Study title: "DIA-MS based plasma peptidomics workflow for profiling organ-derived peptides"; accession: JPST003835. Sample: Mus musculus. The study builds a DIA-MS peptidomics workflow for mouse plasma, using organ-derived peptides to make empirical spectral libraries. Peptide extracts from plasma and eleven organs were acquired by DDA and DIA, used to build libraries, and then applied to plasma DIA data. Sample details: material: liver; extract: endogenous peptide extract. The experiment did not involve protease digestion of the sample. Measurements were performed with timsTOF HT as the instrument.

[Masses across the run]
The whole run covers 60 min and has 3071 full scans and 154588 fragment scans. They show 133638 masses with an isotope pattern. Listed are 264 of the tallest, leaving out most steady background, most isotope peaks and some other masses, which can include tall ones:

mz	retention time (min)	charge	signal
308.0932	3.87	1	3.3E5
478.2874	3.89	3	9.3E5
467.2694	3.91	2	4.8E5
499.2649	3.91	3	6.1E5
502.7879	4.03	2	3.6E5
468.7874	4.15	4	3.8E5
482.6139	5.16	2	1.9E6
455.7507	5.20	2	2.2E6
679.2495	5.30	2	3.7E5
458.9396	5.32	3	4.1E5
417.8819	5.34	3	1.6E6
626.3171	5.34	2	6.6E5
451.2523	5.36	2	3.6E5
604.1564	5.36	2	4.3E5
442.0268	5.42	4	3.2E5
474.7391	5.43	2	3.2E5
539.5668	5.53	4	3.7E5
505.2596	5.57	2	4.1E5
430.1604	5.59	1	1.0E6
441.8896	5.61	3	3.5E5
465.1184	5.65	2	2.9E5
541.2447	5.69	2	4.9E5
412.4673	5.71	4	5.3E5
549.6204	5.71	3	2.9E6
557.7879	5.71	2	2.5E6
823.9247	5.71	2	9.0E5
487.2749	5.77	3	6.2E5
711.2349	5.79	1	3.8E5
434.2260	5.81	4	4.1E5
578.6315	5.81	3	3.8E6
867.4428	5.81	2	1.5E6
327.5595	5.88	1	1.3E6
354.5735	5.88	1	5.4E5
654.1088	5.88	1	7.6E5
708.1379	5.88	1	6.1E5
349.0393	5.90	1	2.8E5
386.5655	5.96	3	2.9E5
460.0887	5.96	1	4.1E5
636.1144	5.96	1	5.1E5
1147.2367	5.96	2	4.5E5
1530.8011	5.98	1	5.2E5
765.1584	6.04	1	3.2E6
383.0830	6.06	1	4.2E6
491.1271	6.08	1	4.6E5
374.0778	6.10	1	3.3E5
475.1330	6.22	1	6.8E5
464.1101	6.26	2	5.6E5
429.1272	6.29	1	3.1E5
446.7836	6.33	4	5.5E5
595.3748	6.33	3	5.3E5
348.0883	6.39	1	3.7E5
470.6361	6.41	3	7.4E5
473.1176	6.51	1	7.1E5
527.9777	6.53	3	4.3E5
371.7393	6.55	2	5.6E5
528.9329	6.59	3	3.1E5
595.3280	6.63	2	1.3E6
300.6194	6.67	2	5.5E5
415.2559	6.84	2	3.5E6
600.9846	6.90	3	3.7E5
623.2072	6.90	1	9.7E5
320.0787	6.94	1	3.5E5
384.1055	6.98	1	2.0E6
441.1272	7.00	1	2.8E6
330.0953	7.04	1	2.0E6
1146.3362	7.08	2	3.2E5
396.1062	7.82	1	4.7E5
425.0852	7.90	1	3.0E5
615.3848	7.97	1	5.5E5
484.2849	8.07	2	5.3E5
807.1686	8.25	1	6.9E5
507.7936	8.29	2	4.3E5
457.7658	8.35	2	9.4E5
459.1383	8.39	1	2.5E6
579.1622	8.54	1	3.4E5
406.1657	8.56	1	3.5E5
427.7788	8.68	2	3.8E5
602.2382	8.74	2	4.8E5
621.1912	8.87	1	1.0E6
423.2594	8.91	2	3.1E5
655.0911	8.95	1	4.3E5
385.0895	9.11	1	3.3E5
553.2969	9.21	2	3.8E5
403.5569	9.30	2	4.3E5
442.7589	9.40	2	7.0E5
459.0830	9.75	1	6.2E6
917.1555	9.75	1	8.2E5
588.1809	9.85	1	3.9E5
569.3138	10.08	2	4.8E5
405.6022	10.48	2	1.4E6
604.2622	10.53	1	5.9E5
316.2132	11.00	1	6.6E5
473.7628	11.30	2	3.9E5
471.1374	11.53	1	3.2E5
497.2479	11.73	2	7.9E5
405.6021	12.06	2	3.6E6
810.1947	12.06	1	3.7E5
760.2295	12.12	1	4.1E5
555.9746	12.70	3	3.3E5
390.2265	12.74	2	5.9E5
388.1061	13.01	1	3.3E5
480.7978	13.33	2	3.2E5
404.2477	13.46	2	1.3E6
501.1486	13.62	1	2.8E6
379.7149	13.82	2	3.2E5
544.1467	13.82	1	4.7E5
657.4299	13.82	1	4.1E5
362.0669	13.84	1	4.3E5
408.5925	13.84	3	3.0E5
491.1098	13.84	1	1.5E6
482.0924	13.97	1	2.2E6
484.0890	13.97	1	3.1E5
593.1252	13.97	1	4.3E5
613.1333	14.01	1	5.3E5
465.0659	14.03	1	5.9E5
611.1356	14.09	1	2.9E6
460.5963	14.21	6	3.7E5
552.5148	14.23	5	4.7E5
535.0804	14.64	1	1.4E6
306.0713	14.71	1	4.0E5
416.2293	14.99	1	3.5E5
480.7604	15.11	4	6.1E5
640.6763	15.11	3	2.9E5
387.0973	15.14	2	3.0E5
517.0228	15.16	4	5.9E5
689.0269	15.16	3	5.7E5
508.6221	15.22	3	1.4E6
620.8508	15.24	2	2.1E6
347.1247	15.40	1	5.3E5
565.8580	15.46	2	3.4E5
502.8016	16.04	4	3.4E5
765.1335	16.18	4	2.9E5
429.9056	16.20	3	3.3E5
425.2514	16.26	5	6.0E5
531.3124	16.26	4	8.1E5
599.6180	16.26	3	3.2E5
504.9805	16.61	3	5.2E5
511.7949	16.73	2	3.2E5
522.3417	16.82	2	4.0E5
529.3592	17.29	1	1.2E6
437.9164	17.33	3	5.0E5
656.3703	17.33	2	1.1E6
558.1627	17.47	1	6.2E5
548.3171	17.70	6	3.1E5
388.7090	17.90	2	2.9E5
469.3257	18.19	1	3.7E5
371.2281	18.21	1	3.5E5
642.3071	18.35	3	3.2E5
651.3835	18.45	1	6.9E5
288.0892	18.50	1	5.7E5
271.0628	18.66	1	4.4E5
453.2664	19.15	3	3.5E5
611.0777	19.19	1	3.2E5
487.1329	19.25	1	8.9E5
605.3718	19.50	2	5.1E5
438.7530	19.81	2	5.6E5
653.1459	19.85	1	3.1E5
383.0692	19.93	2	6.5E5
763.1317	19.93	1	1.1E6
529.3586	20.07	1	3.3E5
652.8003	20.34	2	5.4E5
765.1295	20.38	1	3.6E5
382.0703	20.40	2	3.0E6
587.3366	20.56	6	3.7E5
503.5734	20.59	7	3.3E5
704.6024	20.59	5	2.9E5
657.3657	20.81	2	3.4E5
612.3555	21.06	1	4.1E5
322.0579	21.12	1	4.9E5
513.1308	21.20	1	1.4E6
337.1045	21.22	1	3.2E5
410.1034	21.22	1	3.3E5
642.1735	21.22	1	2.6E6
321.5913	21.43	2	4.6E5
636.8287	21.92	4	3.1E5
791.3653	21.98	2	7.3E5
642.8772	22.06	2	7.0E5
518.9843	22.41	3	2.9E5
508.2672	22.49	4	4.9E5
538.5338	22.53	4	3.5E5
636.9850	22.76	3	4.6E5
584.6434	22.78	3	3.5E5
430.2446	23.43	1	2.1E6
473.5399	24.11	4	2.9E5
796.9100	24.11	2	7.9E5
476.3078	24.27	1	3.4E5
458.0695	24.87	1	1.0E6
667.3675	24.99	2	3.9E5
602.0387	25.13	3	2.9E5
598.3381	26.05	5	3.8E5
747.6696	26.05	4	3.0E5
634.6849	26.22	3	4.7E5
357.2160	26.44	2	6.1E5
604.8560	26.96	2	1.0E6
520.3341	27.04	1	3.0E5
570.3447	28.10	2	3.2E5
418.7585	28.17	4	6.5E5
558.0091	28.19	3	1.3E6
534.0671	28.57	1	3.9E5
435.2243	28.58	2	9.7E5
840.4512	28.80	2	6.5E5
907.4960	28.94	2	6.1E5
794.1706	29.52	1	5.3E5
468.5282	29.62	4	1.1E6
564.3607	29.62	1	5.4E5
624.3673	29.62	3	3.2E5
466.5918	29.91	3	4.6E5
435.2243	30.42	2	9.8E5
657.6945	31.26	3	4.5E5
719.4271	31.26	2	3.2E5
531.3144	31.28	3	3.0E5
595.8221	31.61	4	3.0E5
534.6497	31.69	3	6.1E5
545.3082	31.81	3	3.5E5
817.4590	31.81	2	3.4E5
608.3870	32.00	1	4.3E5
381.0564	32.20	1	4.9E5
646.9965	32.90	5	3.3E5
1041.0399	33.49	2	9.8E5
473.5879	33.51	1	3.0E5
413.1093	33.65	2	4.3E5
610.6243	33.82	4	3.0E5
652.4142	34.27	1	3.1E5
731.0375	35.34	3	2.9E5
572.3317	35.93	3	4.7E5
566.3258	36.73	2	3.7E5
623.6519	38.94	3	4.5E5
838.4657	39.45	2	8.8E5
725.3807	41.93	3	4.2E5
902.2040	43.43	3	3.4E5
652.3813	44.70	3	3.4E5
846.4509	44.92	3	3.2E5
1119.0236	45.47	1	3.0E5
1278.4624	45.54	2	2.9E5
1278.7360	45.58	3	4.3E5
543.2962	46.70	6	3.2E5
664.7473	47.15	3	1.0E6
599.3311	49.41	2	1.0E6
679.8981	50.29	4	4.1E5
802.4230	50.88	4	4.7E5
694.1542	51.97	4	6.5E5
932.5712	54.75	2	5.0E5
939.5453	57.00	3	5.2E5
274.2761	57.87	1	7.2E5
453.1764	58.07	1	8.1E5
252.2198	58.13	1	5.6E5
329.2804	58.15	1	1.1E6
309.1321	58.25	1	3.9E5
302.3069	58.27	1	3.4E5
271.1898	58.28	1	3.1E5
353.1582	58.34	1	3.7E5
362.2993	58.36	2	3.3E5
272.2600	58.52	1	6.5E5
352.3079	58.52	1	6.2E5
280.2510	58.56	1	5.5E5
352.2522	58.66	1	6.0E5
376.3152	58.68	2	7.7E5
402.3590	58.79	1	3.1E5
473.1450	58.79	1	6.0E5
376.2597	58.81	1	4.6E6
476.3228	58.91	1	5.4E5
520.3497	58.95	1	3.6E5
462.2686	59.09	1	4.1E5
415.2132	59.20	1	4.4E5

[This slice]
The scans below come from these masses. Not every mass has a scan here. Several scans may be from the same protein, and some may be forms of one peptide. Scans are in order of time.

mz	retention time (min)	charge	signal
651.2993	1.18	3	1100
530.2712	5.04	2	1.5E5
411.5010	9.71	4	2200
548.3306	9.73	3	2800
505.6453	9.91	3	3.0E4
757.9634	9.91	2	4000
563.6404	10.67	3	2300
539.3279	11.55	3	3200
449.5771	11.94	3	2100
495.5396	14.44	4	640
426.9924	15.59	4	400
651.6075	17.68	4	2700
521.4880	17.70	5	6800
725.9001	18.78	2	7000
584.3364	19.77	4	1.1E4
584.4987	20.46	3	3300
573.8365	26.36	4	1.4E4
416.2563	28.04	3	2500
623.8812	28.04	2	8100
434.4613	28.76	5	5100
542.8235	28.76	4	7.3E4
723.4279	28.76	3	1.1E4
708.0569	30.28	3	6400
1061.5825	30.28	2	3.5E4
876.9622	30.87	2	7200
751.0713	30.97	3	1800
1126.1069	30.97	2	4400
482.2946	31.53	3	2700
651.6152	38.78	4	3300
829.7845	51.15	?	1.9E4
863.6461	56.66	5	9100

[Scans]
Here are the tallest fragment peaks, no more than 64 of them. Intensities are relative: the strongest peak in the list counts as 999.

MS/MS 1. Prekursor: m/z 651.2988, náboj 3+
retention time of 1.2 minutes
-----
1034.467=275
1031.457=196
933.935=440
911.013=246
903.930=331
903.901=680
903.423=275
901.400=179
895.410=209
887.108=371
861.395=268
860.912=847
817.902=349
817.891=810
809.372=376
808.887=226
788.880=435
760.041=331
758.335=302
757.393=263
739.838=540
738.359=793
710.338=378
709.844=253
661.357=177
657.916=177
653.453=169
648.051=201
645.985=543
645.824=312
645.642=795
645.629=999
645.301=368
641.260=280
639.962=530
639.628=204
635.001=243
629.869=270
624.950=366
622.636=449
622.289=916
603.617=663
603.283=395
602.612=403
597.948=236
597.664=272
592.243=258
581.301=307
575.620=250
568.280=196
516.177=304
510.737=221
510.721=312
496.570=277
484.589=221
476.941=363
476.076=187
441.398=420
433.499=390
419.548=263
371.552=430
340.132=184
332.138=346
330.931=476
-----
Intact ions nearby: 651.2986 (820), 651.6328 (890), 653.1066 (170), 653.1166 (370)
Rank 1: SGSSGTGEQKEDQKEEKQ, 0.90
Source protein: Stress-70 protein, mitochondrial (Hspa9, P38647)
Marked peaks: 645.629 precursor-NH3+++, 860.912 y15++, 738.359 y12++, 603.617 y16+++ isotope, 788.880 y13++, 603.283 y16+++, 710.338 b14++, 645.301 precursor-H2O+++, 903.930 b17++ isotope, 581.301 y9++, 903.423 b17++, 709.844 y11++, 808.887 y14-NH3++, 895.410 y16-H2O++, 1031.457 b11-NH3, 901.400 b10-H2O, 661.357 y5

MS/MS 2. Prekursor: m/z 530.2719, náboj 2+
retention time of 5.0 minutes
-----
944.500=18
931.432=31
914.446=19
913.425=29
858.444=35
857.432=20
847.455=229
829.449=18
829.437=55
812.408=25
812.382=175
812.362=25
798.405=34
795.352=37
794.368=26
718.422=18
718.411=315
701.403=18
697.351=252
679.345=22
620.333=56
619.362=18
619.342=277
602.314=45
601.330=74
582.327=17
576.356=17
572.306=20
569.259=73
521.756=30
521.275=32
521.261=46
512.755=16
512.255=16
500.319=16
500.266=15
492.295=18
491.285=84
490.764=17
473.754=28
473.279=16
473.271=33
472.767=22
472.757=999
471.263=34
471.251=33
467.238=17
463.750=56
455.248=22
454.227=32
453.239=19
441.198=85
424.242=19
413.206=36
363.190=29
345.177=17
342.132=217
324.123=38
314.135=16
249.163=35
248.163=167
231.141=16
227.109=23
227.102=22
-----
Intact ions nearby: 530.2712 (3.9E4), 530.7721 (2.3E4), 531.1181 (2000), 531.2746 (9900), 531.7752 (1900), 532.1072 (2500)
Rank 1: DPEVQKDTK, 0.99
Source protein: Stress-70 protein, mitochondrial (Hspa9, P38647)
Marked peaks: 472.757 y8++, 718.411 y6, 619.342 y5, 697.351 b6, 847.455 y7, 342.132 b3, 812.382 b7, 248.163 y2, 441.198 b4, 491.285 y4, 601.330 y5-H2O, 569.259 b5, 463.750 y8-H2O++, 829.437 y7-H2O, 521.261 precursor-H2O++, 602.314 y5-NH3, 324.123 b3-H2O, 795.352 b7-NH3, 413.206 a4, 473.271 y4-H2O, 521.756 precursor-NH3++, 913.425 b8, 363.190 y3, 794.368 b7-H2O, 227.102 internal-PE, 679.345 b6-H2O, 944.500 y8, 345.177 y3-H2O, 582.327 internal-PEVQK, 314.135 a3

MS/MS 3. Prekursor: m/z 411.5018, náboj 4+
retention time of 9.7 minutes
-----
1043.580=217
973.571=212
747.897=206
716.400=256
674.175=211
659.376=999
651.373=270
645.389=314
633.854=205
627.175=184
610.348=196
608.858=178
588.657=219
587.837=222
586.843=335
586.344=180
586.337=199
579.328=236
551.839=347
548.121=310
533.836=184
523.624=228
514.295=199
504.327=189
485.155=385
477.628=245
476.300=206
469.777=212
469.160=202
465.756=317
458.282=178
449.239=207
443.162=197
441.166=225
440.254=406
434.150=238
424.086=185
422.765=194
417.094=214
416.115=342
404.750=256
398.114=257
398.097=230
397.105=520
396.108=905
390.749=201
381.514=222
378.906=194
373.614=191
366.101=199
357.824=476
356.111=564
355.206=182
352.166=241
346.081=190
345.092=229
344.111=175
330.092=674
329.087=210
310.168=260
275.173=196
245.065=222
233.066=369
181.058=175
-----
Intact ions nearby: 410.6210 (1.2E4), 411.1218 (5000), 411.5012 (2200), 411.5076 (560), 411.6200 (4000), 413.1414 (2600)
Rank 1: LVITDKEKAEKLKQ, 0.90
Source protein: Large ribosomal subunit protein eL38 (Rpl38, Q9JJI8)
Marked peaks: 659.376 y11++, 645.389 y5, 973.571 y8, 275.173 y2, 422.765 y7++, 608.858 y10++

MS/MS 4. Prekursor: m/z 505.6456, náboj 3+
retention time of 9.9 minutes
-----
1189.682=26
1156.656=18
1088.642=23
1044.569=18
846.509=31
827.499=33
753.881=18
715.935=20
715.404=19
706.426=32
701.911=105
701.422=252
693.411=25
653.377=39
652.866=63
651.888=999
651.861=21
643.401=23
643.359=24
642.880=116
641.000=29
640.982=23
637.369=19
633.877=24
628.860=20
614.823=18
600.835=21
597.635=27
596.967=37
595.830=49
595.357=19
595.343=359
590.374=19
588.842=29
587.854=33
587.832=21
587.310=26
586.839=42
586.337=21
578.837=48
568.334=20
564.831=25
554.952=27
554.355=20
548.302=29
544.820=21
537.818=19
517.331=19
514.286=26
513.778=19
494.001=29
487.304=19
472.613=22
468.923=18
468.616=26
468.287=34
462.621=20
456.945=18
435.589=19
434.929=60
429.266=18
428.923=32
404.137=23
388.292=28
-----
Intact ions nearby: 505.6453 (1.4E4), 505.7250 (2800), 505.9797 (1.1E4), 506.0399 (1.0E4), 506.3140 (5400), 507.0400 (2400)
Compared with scan 3, this peptide measures about 128.06 Da lighter. Shifted by that mass, divided by the ion's charge: scan 3's y5 to 517.331 (y4 here), y10++ to 544.820 (y9++ here), y11++ to 595.343 (y10++ here).
Rank 1: LVITDKEKAEKLK, 0.99
Source protein: Large ribosomal subunit protein eL38 (Rpl38, Q9JJI8)
Marked peaks: 651.888 y11++, 595.343 y10++, 701.422 y12++, 642.880 y11-H2O++, 434.929 y11+++, 586.839 y10-NH3++, 827.499 y7-H2O, 388.292 y3, 1189.682 y10, 1088.642 y9, 544.820 y9++, 586.337 y10-H2O++, 487.304 y8++, 517.331 y4

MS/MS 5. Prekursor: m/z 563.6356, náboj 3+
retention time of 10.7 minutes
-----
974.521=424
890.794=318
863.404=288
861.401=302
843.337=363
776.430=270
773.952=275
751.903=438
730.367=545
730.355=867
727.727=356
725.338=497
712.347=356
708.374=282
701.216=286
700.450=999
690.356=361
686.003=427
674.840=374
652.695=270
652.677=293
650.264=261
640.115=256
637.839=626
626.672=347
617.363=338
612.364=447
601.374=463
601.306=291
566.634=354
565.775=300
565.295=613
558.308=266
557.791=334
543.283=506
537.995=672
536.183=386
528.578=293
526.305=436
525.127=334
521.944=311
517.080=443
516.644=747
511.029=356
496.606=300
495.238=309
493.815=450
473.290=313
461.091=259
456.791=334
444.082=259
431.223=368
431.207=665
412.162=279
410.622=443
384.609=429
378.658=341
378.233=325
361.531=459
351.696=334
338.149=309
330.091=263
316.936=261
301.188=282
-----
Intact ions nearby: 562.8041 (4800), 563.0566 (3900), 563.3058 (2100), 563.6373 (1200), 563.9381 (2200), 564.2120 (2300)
Rank 1: SVRHSYMQVINARK, 0.90
Source protein: Interferon-activable protein 204 (Ifi204, P0DOV2)
Marked peaks: 700.450 y6, 431.207 b7++, 730.367 b6, 601.374 y5, 751.903 y12++, 712.347 b6-H2O, 495.238 b8++, 861.401 b7, 601.306 b10++, 301.188 y5++

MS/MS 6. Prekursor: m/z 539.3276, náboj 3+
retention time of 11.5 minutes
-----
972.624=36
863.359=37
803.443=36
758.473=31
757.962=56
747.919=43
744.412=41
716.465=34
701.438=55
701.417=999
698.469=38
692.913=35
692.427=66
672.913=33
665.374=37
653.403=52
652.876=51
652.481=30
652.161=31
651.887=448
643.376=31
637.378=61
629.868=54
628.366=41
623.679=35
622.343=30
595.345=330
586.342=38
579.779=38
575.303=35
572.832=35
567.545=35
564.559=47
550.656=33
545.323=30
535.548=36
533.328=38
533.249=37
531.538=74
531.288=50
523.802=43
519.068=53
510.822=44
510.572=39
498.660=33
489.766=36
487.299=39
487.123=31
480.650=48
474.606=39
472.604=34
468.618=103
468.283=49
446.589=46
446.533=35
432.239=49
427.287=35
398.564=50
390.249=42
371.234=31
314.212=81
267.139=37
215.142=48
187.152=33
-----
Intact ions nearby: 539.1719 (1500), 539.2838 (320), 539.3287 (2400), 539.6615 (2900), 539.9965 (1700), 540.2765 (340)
Relative to scan 4, the neutral mass is about 101.05 Da heavier. Shared peaks include that scan's y8++, y10++, y11++ and y12++.
Rank 1: TLVITDKEKAEKLK, 0.90
Source protein: Large ribosomal subunit protein eL38 (Rpl38, Q9JJI8)
Marked peaks: 701.417 y12++, 651.887 y11++, 595.345 y10++, 314.212 b3, 692.427 y12-H2O++, 757.962 y13++, 215.142 b2, 487.299 y8++, 533.328 precursor-H2O+++, 586.342 y10-H2O++, 698.469 y6-H2O, 427.287 b4, 692.913 y12-NH3++, 716.465 y6, 643.376 b6

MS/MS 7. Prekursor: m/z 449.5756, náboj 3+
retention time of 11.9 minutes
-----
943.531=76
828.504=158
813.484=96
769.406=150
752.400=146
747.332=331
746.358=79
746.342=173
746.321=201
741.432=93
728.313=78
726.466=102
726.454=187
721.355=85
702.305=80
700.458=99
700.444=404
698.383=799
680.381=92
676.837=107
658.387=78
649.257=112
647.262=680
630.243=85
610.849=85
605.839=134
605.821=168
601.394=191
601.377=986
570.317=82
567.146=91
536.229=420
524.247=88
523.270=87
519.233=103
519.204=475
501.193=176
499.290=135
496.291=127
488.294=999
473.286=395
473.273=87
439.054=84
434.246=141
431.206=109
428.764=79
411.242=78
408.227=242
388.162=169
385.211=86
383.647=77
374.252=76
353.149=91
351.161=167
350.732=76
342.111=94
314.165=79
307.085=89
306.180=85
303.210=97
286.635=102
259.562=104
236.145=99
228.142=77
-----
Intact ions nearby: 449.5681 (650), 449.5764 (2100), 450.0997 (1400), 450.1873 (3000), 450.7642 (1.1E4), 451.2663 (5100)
Rank 1: HSYMQVINARK, 0.99
Source protein: Interferon-activable protein 204 (Ifi204, P0DOV2)
Marked peaks: 488.294 y4, 601.377 y5, 647.262 b5, 519.204 b4, 700.444 y6, 746.321 b6, 501.193 b4-H2O, 388.162 b3, 828.504 y7, 303.210 y2, 630.243 b5-NH3, 728.313 b6-H2O, 350.732 y6++, 374.252 y3

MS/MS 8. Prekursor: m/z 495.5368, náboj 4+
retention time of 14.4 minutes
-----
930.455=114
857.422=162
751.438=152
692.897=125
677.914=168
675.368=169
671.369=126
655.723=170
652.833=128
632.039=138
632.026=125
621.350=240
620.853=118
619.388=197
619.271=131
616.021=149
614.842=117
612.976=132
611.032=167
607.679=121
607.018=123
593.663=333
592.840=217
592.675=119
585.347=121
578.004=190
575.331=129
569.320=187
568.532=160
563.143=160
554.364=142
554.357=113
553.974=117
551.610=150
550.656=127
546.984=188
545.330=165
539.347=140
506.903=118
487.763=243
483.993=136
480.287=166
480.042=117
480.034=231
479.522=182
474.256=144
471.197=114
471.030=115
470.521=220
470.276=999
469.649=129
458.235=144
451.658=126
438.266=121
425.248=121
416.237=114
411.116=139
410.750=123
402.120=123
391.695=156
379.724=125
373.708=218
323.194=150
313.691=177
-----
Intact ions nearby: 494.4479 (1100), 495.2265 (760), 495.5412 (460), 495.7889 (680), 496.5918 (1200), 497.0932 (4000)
Rank 1: AIRERLGPLVEQGRQRT, 0.60
Source protein: Apolipoprotein E (Apoe, P08226), if the peptide is right
Marked peaks: 470.276 b4, 313.691 b5++, 857.422 y7-NH3, 438.266 b8-H2O++, 620.853 y11++

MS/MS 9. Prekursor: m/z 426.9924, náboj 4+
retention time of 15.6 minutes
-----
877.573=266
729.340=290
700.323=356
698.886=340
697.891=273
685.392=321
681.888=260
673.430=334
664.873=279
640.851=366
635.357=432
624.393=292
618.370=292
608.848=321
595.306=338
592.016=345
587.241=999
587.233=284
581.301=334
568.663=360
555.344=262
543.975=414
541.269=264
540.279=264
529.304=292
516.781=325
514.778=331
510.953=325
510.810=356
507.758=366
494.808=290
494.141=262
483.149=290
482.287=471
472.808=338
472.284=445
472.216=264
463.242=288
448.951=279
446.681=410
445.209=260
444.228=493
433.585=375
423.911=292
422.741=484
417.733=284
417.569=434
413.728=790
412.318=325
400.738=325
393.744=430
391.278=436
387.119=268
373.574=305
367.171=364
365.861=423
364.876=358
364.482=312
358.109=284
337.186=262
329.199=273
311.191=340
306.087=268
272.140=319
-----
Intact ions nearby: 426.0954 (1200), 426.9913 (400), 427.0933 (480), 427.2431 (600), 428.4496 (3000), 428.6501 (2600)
Rank 1: RDAEDLQKRLAVYK, 0.90
Source protein: Apolipoprotein E (Apoe, P08226)
Marked peaks: 587.241 b5, 422.741 precursor-NH3++++, 700.323 b6, 608.848 y10-NH3++, 272.140 b2, 373.574 y9+++, 494.808 y8-NH3++, 877.573 y7, 472.216 b4, 681.888 y11++

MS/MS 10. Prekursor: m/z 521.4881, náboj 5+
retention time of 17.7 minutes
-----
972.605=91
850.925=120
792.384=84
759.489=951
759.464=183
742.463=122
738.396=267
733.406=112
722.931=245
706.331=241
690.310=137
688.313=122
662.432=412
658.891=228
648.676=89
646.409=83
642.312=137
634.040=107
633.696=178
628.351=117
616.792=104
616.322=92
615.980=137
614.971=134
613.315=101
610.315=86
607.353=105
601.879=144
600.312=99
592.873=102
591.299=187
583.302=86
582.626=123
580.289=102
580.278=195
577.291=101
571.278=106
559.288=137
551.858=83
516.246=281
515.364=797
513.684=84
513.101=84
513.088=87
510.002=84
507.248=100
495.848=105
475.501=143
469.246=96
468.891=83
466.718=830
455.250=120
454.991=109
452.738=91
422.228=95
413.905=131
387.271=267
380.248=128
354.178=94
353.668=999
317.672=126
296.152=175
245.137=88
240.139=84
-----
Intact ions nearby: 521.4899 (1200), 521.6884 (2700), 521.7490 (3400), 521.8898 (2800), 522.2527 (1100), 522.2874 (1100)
Rank 1: RRYDDPEVQKDTKNVPFKIVR, 0.99
Source protein: Stress-70 protein, mitochondrial (Hspa9, P38647)
Marked peaks: 353.668 b5++, 759.489 y6, 466.718 b7++, 515.364 y4, 662.432 y5, 516.246 b8++, 387.271 y3, 722.931 y12++, 706.331 b5, 658.891 y11++, 580.278 b9++, 591.299 b4, 296.152 b4++, 380.248 y6++, 582.626 b14+++, 688.313 b5-H2O, 742.463 y6-NH3, 571.278 b9-H2O++, 507.248 b8-H2O++, 972.605 y8

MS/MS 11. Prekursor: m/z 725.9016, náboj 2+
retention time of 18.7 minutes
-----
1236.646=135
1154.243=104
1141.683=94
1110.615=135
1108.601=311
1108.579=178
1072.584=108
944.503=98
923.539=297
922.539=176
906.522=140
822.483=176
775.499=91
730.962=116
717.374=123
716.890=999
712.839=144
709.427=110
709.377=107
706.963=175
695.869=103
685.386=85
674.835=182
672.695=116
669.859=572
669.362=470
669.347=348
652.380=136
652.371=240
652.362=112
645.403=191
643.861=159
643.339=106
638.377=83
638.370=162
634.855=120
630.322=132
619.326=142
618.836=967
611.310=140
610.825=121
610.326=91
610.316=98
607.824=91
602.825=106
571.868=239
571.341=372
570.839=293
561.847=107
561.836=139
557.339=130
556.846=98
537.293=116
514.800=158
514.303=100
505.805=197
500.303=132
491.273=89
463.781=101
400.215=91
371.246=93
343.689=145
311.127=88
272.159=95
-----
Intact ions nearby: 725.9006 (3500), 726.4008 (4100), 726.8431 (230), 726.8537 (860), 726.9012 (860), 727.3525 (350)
Rank 1: LTQGETLRKLYE, 0.99
Source protein: Delta(24)-sterol reductase (Dhcr24, Q8VCH6)
Marked peaks: 716.890 precursor-H2O++, 618.836 y10++, 669.859 y11++ isotope, 669.362 y11++, 571.341 b10++ isotope, 1108.601 y9, 570.839 b10++, 652.371 b11++, 922.539 y7, 643.861 b11-NH3++, 561.836 b10-H2O++, 1236.646 y10, 717.374 precursor-NH3++, 514.303 b9++, 610.316 y10-NH3++, 400.215 b4, 311.127 y2

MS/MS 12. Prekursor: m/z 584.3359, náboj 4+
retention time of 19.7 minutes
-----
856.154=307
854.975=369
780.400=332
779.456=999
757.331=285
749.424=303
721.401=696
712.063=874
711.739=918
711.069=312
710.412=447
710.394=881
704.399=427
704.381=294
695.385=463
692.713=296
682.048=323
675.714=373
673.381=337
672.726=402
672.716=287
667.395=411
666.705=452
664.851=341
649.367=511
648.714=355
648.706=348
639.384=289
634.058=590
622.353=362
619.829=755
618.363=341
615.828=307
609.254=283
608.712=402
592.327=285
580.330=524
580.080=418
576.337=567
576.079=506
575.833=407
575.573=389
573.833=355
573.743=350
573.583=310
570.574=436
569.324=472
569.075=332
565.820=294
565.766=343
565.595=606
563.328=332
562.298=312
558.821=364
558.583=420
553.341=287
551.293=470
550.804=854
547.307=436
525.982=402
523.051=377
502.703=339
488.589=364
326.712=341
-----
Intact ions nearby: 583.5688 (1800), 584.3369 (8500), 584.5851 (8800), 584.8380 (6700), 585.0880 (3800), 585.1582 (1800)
Rank 1: AIRERLGPLVEQGRQRTANLG, 0.90
Source protein: Apolipoprotein E (Apoe, P08226)
Marked peaks: 779.456 b7-NH3, 550.804 y10++, 721.401 y13++, 580.330 precursor-NH3++++ isotope, 710.412 b13++, 580.080 precursor-NH3++++, 525.982 b14+++, 854.975 y16++, 622.353 y17+++, 664.851 y12++, 673.381 b12-NH3++, 553.341 b10++

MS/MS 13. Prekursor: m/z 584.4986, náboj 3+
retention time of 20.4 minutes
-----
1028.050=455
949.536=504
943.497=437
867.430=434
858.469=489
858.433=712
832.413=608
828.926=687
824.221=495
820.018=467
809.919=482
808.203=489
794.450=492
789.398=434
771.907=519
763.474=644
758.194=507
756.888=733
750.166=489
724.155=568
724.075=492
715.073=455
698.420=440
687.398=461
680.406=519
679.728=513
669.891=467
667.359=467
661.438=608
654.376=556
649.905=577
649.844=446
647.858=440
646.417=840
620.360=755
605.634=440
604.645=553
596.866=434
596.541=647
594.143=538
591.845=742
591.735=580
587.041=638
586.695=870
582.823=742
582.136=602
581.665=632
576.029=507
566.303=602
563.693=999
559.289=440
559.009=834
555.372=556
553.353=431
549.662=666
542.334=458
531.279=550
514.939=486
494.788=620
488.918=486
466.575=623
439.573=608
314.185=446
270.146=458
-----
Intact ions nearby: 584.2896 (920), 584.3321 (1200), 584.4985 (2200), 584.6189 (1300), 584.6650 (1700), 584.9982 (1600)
Rank 1: unknown

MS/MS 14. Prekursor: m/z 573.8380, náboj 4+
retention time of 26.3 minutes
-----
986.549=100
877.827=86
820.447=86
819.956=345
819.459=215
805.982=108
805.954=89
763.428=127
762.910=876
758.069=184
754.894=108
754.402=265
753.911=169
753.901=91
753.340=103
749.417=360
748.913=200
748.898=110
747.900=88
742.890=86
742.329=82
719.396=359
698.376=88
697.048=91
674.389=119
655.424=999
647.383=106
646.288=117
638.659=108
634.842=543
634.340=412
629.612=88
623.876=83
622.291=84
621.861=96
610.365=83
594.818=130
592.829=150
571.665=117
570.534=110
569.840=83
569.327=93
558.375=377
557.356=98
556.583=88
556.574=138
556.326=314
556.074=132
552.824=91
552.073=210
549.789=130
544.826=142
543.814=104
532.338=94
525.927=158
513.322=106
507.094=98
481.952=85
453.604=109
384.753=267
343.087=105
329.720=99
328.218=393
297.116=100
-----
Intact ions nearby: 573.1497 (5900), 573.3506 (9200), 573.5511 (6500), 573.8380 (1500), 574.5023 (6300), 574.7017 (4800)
Rank 1: APAASRLRVESELGSLPKRALA, 0.60
Source protein: Peroxisomal membrane protein 2 (Pxmp2, P42925), if the peptide is right
Marked peaks: 655.424 y6, 762.910 b15++, 634.842 b12++ isotope, 634.340 b12++, 328.218 y6++, 558.375 y5, 719.396 b14++, 819.956 b16++ isotope, 556.326 y21++++ isotope, 384.753 y7++, 754.402 b15-NH3++, 819.459 b16++, 556.574 y21++++ 2nd isotope, 556.074 y21++++, 513.322 y10++, 569.327 precursor-H2O++++, 753.901 b15-H2O++

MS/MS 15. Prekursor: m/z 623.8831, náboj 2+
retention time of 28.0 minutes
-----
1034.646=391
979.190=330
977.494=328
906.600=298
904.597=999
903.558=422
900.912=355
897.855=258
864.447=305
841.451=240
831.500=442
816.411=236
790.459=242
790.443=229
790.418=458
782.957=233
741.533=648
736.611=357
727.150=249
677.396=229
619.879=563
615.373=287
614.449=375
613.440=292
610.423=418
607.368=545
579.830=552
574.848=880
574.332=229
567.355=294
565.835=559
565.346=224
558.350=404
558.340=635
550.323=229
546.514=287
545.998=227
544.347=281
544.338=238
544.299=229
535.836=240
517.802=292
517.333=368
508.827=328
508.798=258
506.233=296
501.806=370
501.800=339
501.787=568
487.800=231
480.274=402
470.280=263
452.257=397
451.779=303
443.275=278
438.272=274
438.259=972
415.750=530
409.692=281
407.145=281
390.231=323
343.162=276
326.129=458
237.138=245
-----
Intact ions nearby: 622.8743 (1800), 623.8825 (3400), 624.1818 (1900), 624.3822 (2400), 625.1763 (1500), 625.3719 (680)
Rank 1: VNEYKRIVLL, 0.98
Source protein: Interferon-activable protein 204 (Ifi204, P0DOV2) (or a close relative)
Marked peaks: 904.597 y7, 741.533 y6, 558.340 b9++, 501.787 b8++, 565.835 y9-NH3++, 326.129 b3-NH3, 790.418 b6, 452.257 b7++, 517.333 y8++, 506.233 b4, 613.440 y5, 615.373 precursor-NH3++, 343.162 b3, 565.346 y9-H2O++

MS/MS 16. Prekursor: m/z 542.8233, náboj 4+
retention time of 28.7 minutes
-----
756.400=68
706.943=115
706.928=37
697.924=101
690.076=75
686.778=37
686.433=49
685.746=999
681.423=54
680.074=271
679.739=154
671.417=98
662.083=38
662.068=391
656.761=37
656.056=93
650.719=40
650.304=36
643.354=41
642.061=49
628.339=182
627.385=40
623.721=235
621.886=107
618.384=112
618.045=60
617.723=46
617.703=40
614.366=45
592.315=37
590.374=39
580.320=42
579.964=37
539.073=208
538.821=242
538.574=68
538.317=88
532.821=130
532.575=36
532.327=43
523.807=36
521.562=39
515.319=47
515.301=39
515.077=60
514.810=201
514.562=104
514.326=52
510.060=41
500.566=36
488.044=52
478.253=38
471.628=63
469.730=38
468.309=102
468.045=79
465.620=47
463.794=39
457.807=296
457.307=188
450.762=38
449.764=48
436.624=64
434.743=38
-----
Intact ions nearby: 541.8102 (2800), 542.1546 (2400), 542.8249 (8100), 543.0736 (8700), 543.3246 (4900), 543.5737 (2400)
Rank 1: (ac)-AADTRAKAVTLDLRRRLLS, 0.99
Source protein: 5-phosphohydroxy-L-lysine phospho-lyase (Phykpl, Q8R1K4)
Marked peaks: 685.746 y18+++, 662.068 y17+++, 623.721 y16+++, 514.810 y18++++ isotope, 457.307 y7++, 628.339 b12++, 706.943 y12++, 621.886 y10++, 514.562 y18++++, 697.924 y12-H2O++, 671.417 y11++, 538.317 precursor-H2O++++, 468.045 y16++++, 756.400 b7, 538.574 precursor-NH3++++, 471.628 y12+++, 514.326 y13+++, 627.385 y5-NH3, 650.719 b17+++

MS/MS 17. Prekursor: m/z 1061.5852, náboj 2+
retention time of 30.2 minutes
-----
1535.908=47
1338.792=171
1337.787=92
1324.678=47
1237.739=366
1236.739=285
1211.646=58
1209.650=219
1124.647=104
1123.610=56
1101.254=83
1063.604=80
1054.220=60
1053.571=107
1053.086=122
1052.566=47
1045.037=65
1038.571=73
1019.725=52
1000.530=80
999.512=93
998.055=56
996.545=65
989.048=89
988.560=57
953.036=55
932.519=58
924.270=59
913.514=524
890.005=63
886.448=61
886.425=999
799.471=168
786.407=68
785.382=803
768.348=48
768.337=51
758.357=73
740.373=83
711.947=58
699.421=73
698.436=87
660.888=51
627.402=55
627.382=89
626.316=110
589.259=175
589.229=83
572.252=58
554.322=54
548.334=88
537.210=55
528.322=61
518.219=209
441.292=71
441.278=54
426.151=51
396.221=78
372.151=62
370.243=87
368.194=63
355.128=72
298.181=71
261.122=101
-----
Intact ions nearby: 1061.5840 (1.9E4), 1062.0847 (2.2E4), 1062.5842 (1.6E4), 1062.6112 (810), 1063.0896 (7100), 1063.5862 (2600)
Rank 1: KIQASVATNPIITPVAQENQ, 0.99
Source protein: Apolipoprotein E (Apoe, P08226)
Marked peaks: 886.425 y8, 785.382 y7, 913.514 b9, 1237.739 b12 isotope, 1236.739 b12, 1209.650 y11, 518.219 y4, 589.259 y5, 799.471 b8, 1053.086 precursor-NH3++, 261.122 y2, 999.512 y9, 1337.787 b13, 627.382 b6, 370.243 b3, 372.151 y3-H2O, 528.322 b5, 988.560 b19++, 441.278 b4, 660.888 b13-NH3++, 768.348 y7-NH3, 1052.566 precursor-H2O++

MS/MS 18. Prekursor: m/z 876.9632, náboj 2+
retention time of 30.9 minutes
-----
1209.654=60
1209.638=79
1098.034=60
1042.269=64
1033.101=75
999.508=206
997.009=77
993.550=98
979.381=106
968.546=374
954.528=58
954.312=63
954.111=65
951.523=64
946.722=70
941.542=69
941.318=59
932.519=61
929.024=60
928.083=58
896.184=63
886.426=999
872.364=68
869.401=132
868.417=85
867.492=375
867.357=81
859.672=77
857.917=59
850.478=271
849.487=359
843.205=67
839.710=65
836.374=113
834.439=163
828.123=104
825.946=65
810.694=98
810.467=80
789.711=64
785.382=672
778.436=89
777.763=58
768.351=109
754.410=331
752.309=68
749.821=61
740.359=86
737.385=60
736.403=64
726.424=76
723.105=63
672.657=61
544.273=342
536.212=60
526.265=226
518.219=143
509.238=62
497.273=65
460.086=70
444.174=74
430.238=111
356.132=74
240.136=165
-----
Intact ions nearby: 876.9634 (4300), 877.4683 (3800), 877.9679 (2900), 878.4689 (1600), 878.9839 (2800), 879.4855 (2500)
Compared with scan 17, the neutral mass is about 369.24 Da lighter. Recurring here: that scan's y4, y7, y8, y9 and y11. Shifted by that mass: scan 17's b8 to 430.238 (b5 here), b9 to 544.273 (b6 here), b12 to 867.492 (b9 here), b13 to 968.546 (b10 here).
Rank 1: ASVATNPIITPVAQENQ, 0.90
Source protein: Apolipoprotein E (Apoe, P08226)
Marked peaks: 886.426 y8, 785.382 y7, 867.492 b9, 968.546 b10, 849.487 b9-H2O, 544.273 b6, 754.410 b8, 850.478 b9-NH3, 526.265 b6-H2O, 999.508 y9, 240.136 b3-H2O, 518.219 y4, 869.401 y8-NH3, 430.238 b5, 768.351 y7-NH3, 868.417 y8-H2O, 736.403 b8-H2O, 951.523 b10-NH3, 737.385 b8-NH3, 1209.654 y11

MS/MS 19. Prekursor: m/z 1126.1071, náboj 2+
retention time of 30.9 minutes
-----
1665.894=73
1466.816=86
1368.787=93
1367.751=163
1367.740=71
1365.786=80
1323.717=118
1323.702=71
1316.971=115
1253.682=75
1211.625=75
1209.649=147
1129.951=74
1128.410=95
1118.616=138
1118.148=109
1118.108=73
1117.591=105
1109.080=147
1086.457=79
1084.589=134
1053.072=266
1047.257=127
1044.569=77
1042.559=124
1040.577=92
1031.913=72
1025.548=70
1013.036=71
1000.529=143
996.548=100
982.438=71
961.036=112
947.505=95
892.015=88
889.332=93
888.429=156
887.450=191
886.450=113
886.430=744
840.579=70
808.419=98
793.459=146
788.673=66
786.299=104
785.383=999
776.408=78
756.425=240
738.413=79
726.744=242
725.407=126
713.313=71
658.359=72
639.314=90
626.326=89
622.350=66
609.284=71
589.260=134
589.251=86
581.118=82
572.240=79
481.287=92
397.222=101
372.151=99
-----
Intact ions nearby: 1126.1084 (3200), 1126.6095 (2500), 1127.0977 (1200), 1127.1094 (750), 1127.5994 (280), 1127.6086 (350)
Compared with scan 17, the neutral mass is about 129.04 Da heavier. The peaks in common include scan 17's y5, y7, y8 and y11. Shifted by that mass, divided by the ion's charge: that scan's b6 to 756.425 (b7 here), b9 to 1042.559 (b10 here), b12 to 1365.786 (b13 here), b13 to 1466.816 (b14 here), b19++ to 1053.072 (b20++ here).
Rank 1: EKIQASVATNPIITPVAQENQ, 0.90
Source protein: Apolipoprotein E (Apoe, P08226)
Marked peaks: 785.383 y7, 886.430 y8, 1053.072 b20++, 756.425 b7, 1209.649 y11, 589.260 y5, 725.407 b14-NH3++, 1042.559 b10, 1117.591 precursor-NH3++, 372.151 y3-H2O, 639.314 internal-PVAQEN, 1466.816 b14, 1365.786 b13, 572.240 y5-NH3, 738.413 b7-H2O, 1044.569 b20-NH3++, 1323.702 y12

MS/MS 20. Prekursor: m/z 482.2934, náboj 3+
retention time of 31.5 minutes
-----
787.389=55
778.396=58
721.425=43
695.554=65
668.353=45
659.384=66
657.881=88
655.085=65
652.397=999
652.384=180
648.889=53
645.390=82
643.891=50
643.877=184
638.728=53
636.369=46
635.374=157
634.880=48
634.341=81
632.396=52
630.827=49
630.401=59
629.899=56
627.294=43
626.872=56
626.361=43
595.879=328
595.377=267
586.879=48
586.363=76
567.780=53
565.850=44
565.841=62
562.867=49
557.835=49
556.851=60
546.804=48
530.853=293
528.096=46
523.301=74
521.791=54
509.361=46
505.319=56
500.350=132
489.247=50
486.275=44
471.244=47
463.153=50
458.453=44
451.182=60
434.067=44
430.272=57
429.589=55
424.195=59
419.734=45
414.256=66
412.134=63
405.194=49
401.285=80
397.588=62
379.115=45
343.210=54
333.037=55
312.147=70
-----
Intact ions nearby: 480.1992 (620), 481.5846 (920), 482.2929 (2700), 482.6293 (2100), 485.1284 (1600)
Rank 1: (ac)-VNEYKRIVLLR, 0.99
Source protein: Interferon-activable protein 204 (Ifi204, P0DOV2) (or a close relative)
Marked peaks: 652.397 y10++, 595.879 y9++ isotope, 530.853 y8++, 595.377 y9++, 643.877 y10-NH3++, 500.350 y4, 401.285 y3, 586.363 y9-H2O++, 626.872 b10-H2O++

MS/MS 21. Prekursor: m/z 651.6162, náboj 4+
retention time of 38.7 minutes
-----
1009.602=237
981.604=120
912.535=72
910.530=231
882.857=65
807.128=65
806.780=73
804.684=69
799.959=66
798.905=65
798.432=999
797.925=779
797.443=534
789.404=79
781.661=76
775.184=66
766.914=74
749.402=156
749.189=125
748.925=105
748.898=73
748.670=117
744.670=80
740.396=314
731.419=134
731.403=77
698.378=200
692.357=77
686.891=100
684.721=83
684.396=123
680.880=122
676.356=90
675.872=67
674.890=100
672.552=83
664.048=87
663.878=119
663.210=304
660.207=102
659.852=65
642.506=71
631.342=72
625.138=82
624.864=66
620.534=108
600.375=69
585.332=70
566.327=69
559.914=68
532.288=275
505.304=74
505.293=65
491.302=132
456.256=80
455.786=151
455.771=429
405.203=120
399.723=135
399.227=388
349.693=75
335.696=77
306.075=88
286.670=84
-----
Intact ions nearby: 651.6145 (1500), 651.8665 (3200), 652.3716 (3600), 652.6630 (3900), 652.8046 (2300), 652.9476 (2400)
Rank 1: (pyro)-QRHPPVVLVPGDLGNQLEAKLDKP, 0.90
Source protein: Lysosomal phospholipase A and acyltransferase (Pla2g15, Q8VEB4)
Marked peaks: 798.432 y15++ isotope, 797.925 y15++, 797.443 b7, 455.771 b8++, 399.227 b7++, 740.396 y14-H2O++, 532.288 y15+++, 1009.602 b9, 910.530 b8, 698.378 b6, 749.402 y14++, 405.203 b3, 981.604 a9, 349.693 b6++, 505.304 b9++, 631.342 b12-NH3++, 600.375 y5

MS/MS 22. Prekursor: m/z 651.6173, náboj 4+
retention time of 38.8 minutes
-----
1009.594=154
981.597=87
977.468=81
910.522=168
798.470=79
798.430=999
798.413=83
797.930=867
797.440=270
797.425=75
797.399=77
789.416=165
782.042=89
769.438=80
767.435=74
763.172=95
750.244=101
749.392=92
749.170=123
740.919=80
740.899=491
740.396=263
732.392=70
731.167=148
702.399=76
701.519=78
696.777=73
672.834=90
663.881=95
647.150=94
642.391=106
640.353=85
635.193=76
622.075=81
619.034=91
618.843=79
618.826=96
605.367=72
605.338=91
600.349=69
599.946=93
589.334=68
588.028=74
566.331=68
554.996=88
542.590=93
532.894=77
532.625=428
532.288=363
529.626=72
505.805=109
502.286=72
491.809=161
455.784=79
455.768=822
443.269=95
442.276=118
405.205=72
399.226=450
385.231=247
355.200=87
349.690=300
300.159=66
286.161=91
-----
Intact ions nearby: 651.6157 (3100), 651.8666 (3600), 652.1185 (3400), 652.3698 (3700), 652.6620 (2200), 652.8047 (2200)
The same precursor as scan 21 and at about the same time. Shared peaks include scan 21's b7, b7++, b8, b8++, b9, y14++, y15++ and y15+++.
Rank 1: (pyro)-QRHPPVVLVPGDLGNQLEAKLDKP, 0.90
Source protein: Lysosomal phospholipase A and acyltransferase (Pla2g15, Q8VEB4)
Marked peaks: 798.430 y15++ isotope, 797.930 y15++, 455.768 b8++, 740.899 y14-NH3++, 399.226 b7++, 532.625 y15+++ isotope, 532.288 y15+++, 349.690 b6++, 797.440 b7, 740.396 y14-H2O++, 910.522 b8, 789.416 y15-NH3++, 1009.594 b9, 749.392 y14++, 981.597 a9, 405.205 b3, 300.159 b5++

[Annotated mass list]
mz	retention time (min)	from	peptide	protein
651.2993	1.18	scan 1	SGSSGTGEQKEDQKEEKQ	Hspa9
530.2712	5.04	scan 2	DPEVQKDTK	Hspa9
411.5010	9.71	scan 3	LVITDKEKAEKLKQ	Rpl38
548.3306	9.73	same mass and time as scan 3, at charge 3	LVITDKEKAEKLKQ	Rpl38
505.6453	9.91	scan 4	LVITDKEKAEKLK	Rpl38
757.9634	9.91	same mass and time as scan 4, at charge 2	LVITDKEKAEKLK	Rpl38
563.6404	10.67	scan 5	SVRHSYMQVINARK	Ifi204
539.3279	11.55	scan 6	TLVITDKEKAEKLK	Rpl38
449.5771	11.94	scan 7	HSYMQVINARK	Ifi204
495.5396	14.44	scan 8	AIRERLGPLVEQGRQRT (uncertain)	Apoe, if the peptide is right
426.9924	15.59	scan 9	RDAEDLQKRLAVYK	Apoe
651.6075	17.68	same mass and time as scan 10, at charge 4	RRYDDPEVQKDTKNVPFKIVR	Hspa9
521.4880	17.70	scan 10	RRYDDPEVQKDTKNVPFKIVR	Hspa9
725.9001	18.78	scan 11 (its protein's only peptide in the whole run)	LTQGETLRKLYE	Dhcr24 (rests on one peptide)
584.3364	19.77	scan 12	AIRERLGPLVEQGRQRTANLG	Apoe
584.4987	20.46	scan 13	no label	-
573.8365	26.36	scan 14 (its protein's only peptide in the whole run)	APAASRLRVESELGSLPKRALA (uncertain)	Pxmp2, if the peptide is right (rests on one peptide)
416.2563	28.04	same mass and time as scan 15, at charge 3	VNEYKRIVLL	Ifi204 (or a close relative)
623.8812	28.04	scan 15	VNEYKRIVLL	Ifi204 (or a close relative)
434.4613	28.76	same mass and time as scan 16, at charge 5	(ac)-AADTRAKAVTLDLRRRLLS	Phykpl
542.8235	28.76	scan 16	(ac)-AADTRAKAVTLDLRRRLLS	Phykpl
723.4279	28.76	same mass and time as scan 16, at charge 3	(ac)-AADTRAKAVTLDLRRRLLS	Phykpl
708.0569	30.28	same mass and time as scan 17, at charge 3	KIQASVATNPIITPVAQENQ	Apoe
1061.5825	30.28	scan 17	KIQASVATNPIITPVAQENQ	Apoe
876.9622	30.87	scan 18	ASVATNPIITPVAQENQ	Apoe
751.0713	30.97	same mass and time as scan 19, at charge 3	EKIQASVATNPIITPVAQENQ	Apoe
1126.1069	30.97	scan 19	EKIQASVATNPIITPVAQENQ	Apoe
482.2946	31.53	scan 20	(ac)-VNEYKRIVLLR	Ifi204 (or a close relative)
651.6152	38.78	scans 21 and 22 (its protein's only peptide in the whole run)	(pyro)-QRHPPVVLVPGDLGNQLEAKLDKP	Pla2g15 (rests on one peptide)
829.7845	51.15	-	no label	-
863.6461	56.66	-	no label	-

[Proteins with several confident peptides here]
- Scans 1, 2 and 10: 3 peptides of Stress-70 protein, mitochondrial (Hspa9, P38647). These scans cover residues 126-146 and 662-679 of its 679 residues.
- Scans 3, 4 and 6: 3 peptides of Large ribosomal subunit protein eL38 (Rpl38, Q9JJI8). These scans cover residues 44-58 of its 70 residues.
- Scans 5, 7, 15 and 20: 4 peptides of Interferon-activable protein 204 (Ifi204, P0DOV2). These scans cover residues 2-12 and 606-619 of its 619 residues. 2 of the peptides could also come from a close relative.
- Scans 9, 12, 17, 18 and 19: 5 peptides of Apolipoprotein E (Apoe, P08226). These scans cover residues 160-173, 186-206 and 291-311 of its 311 residues. Scan 8 may belong here too.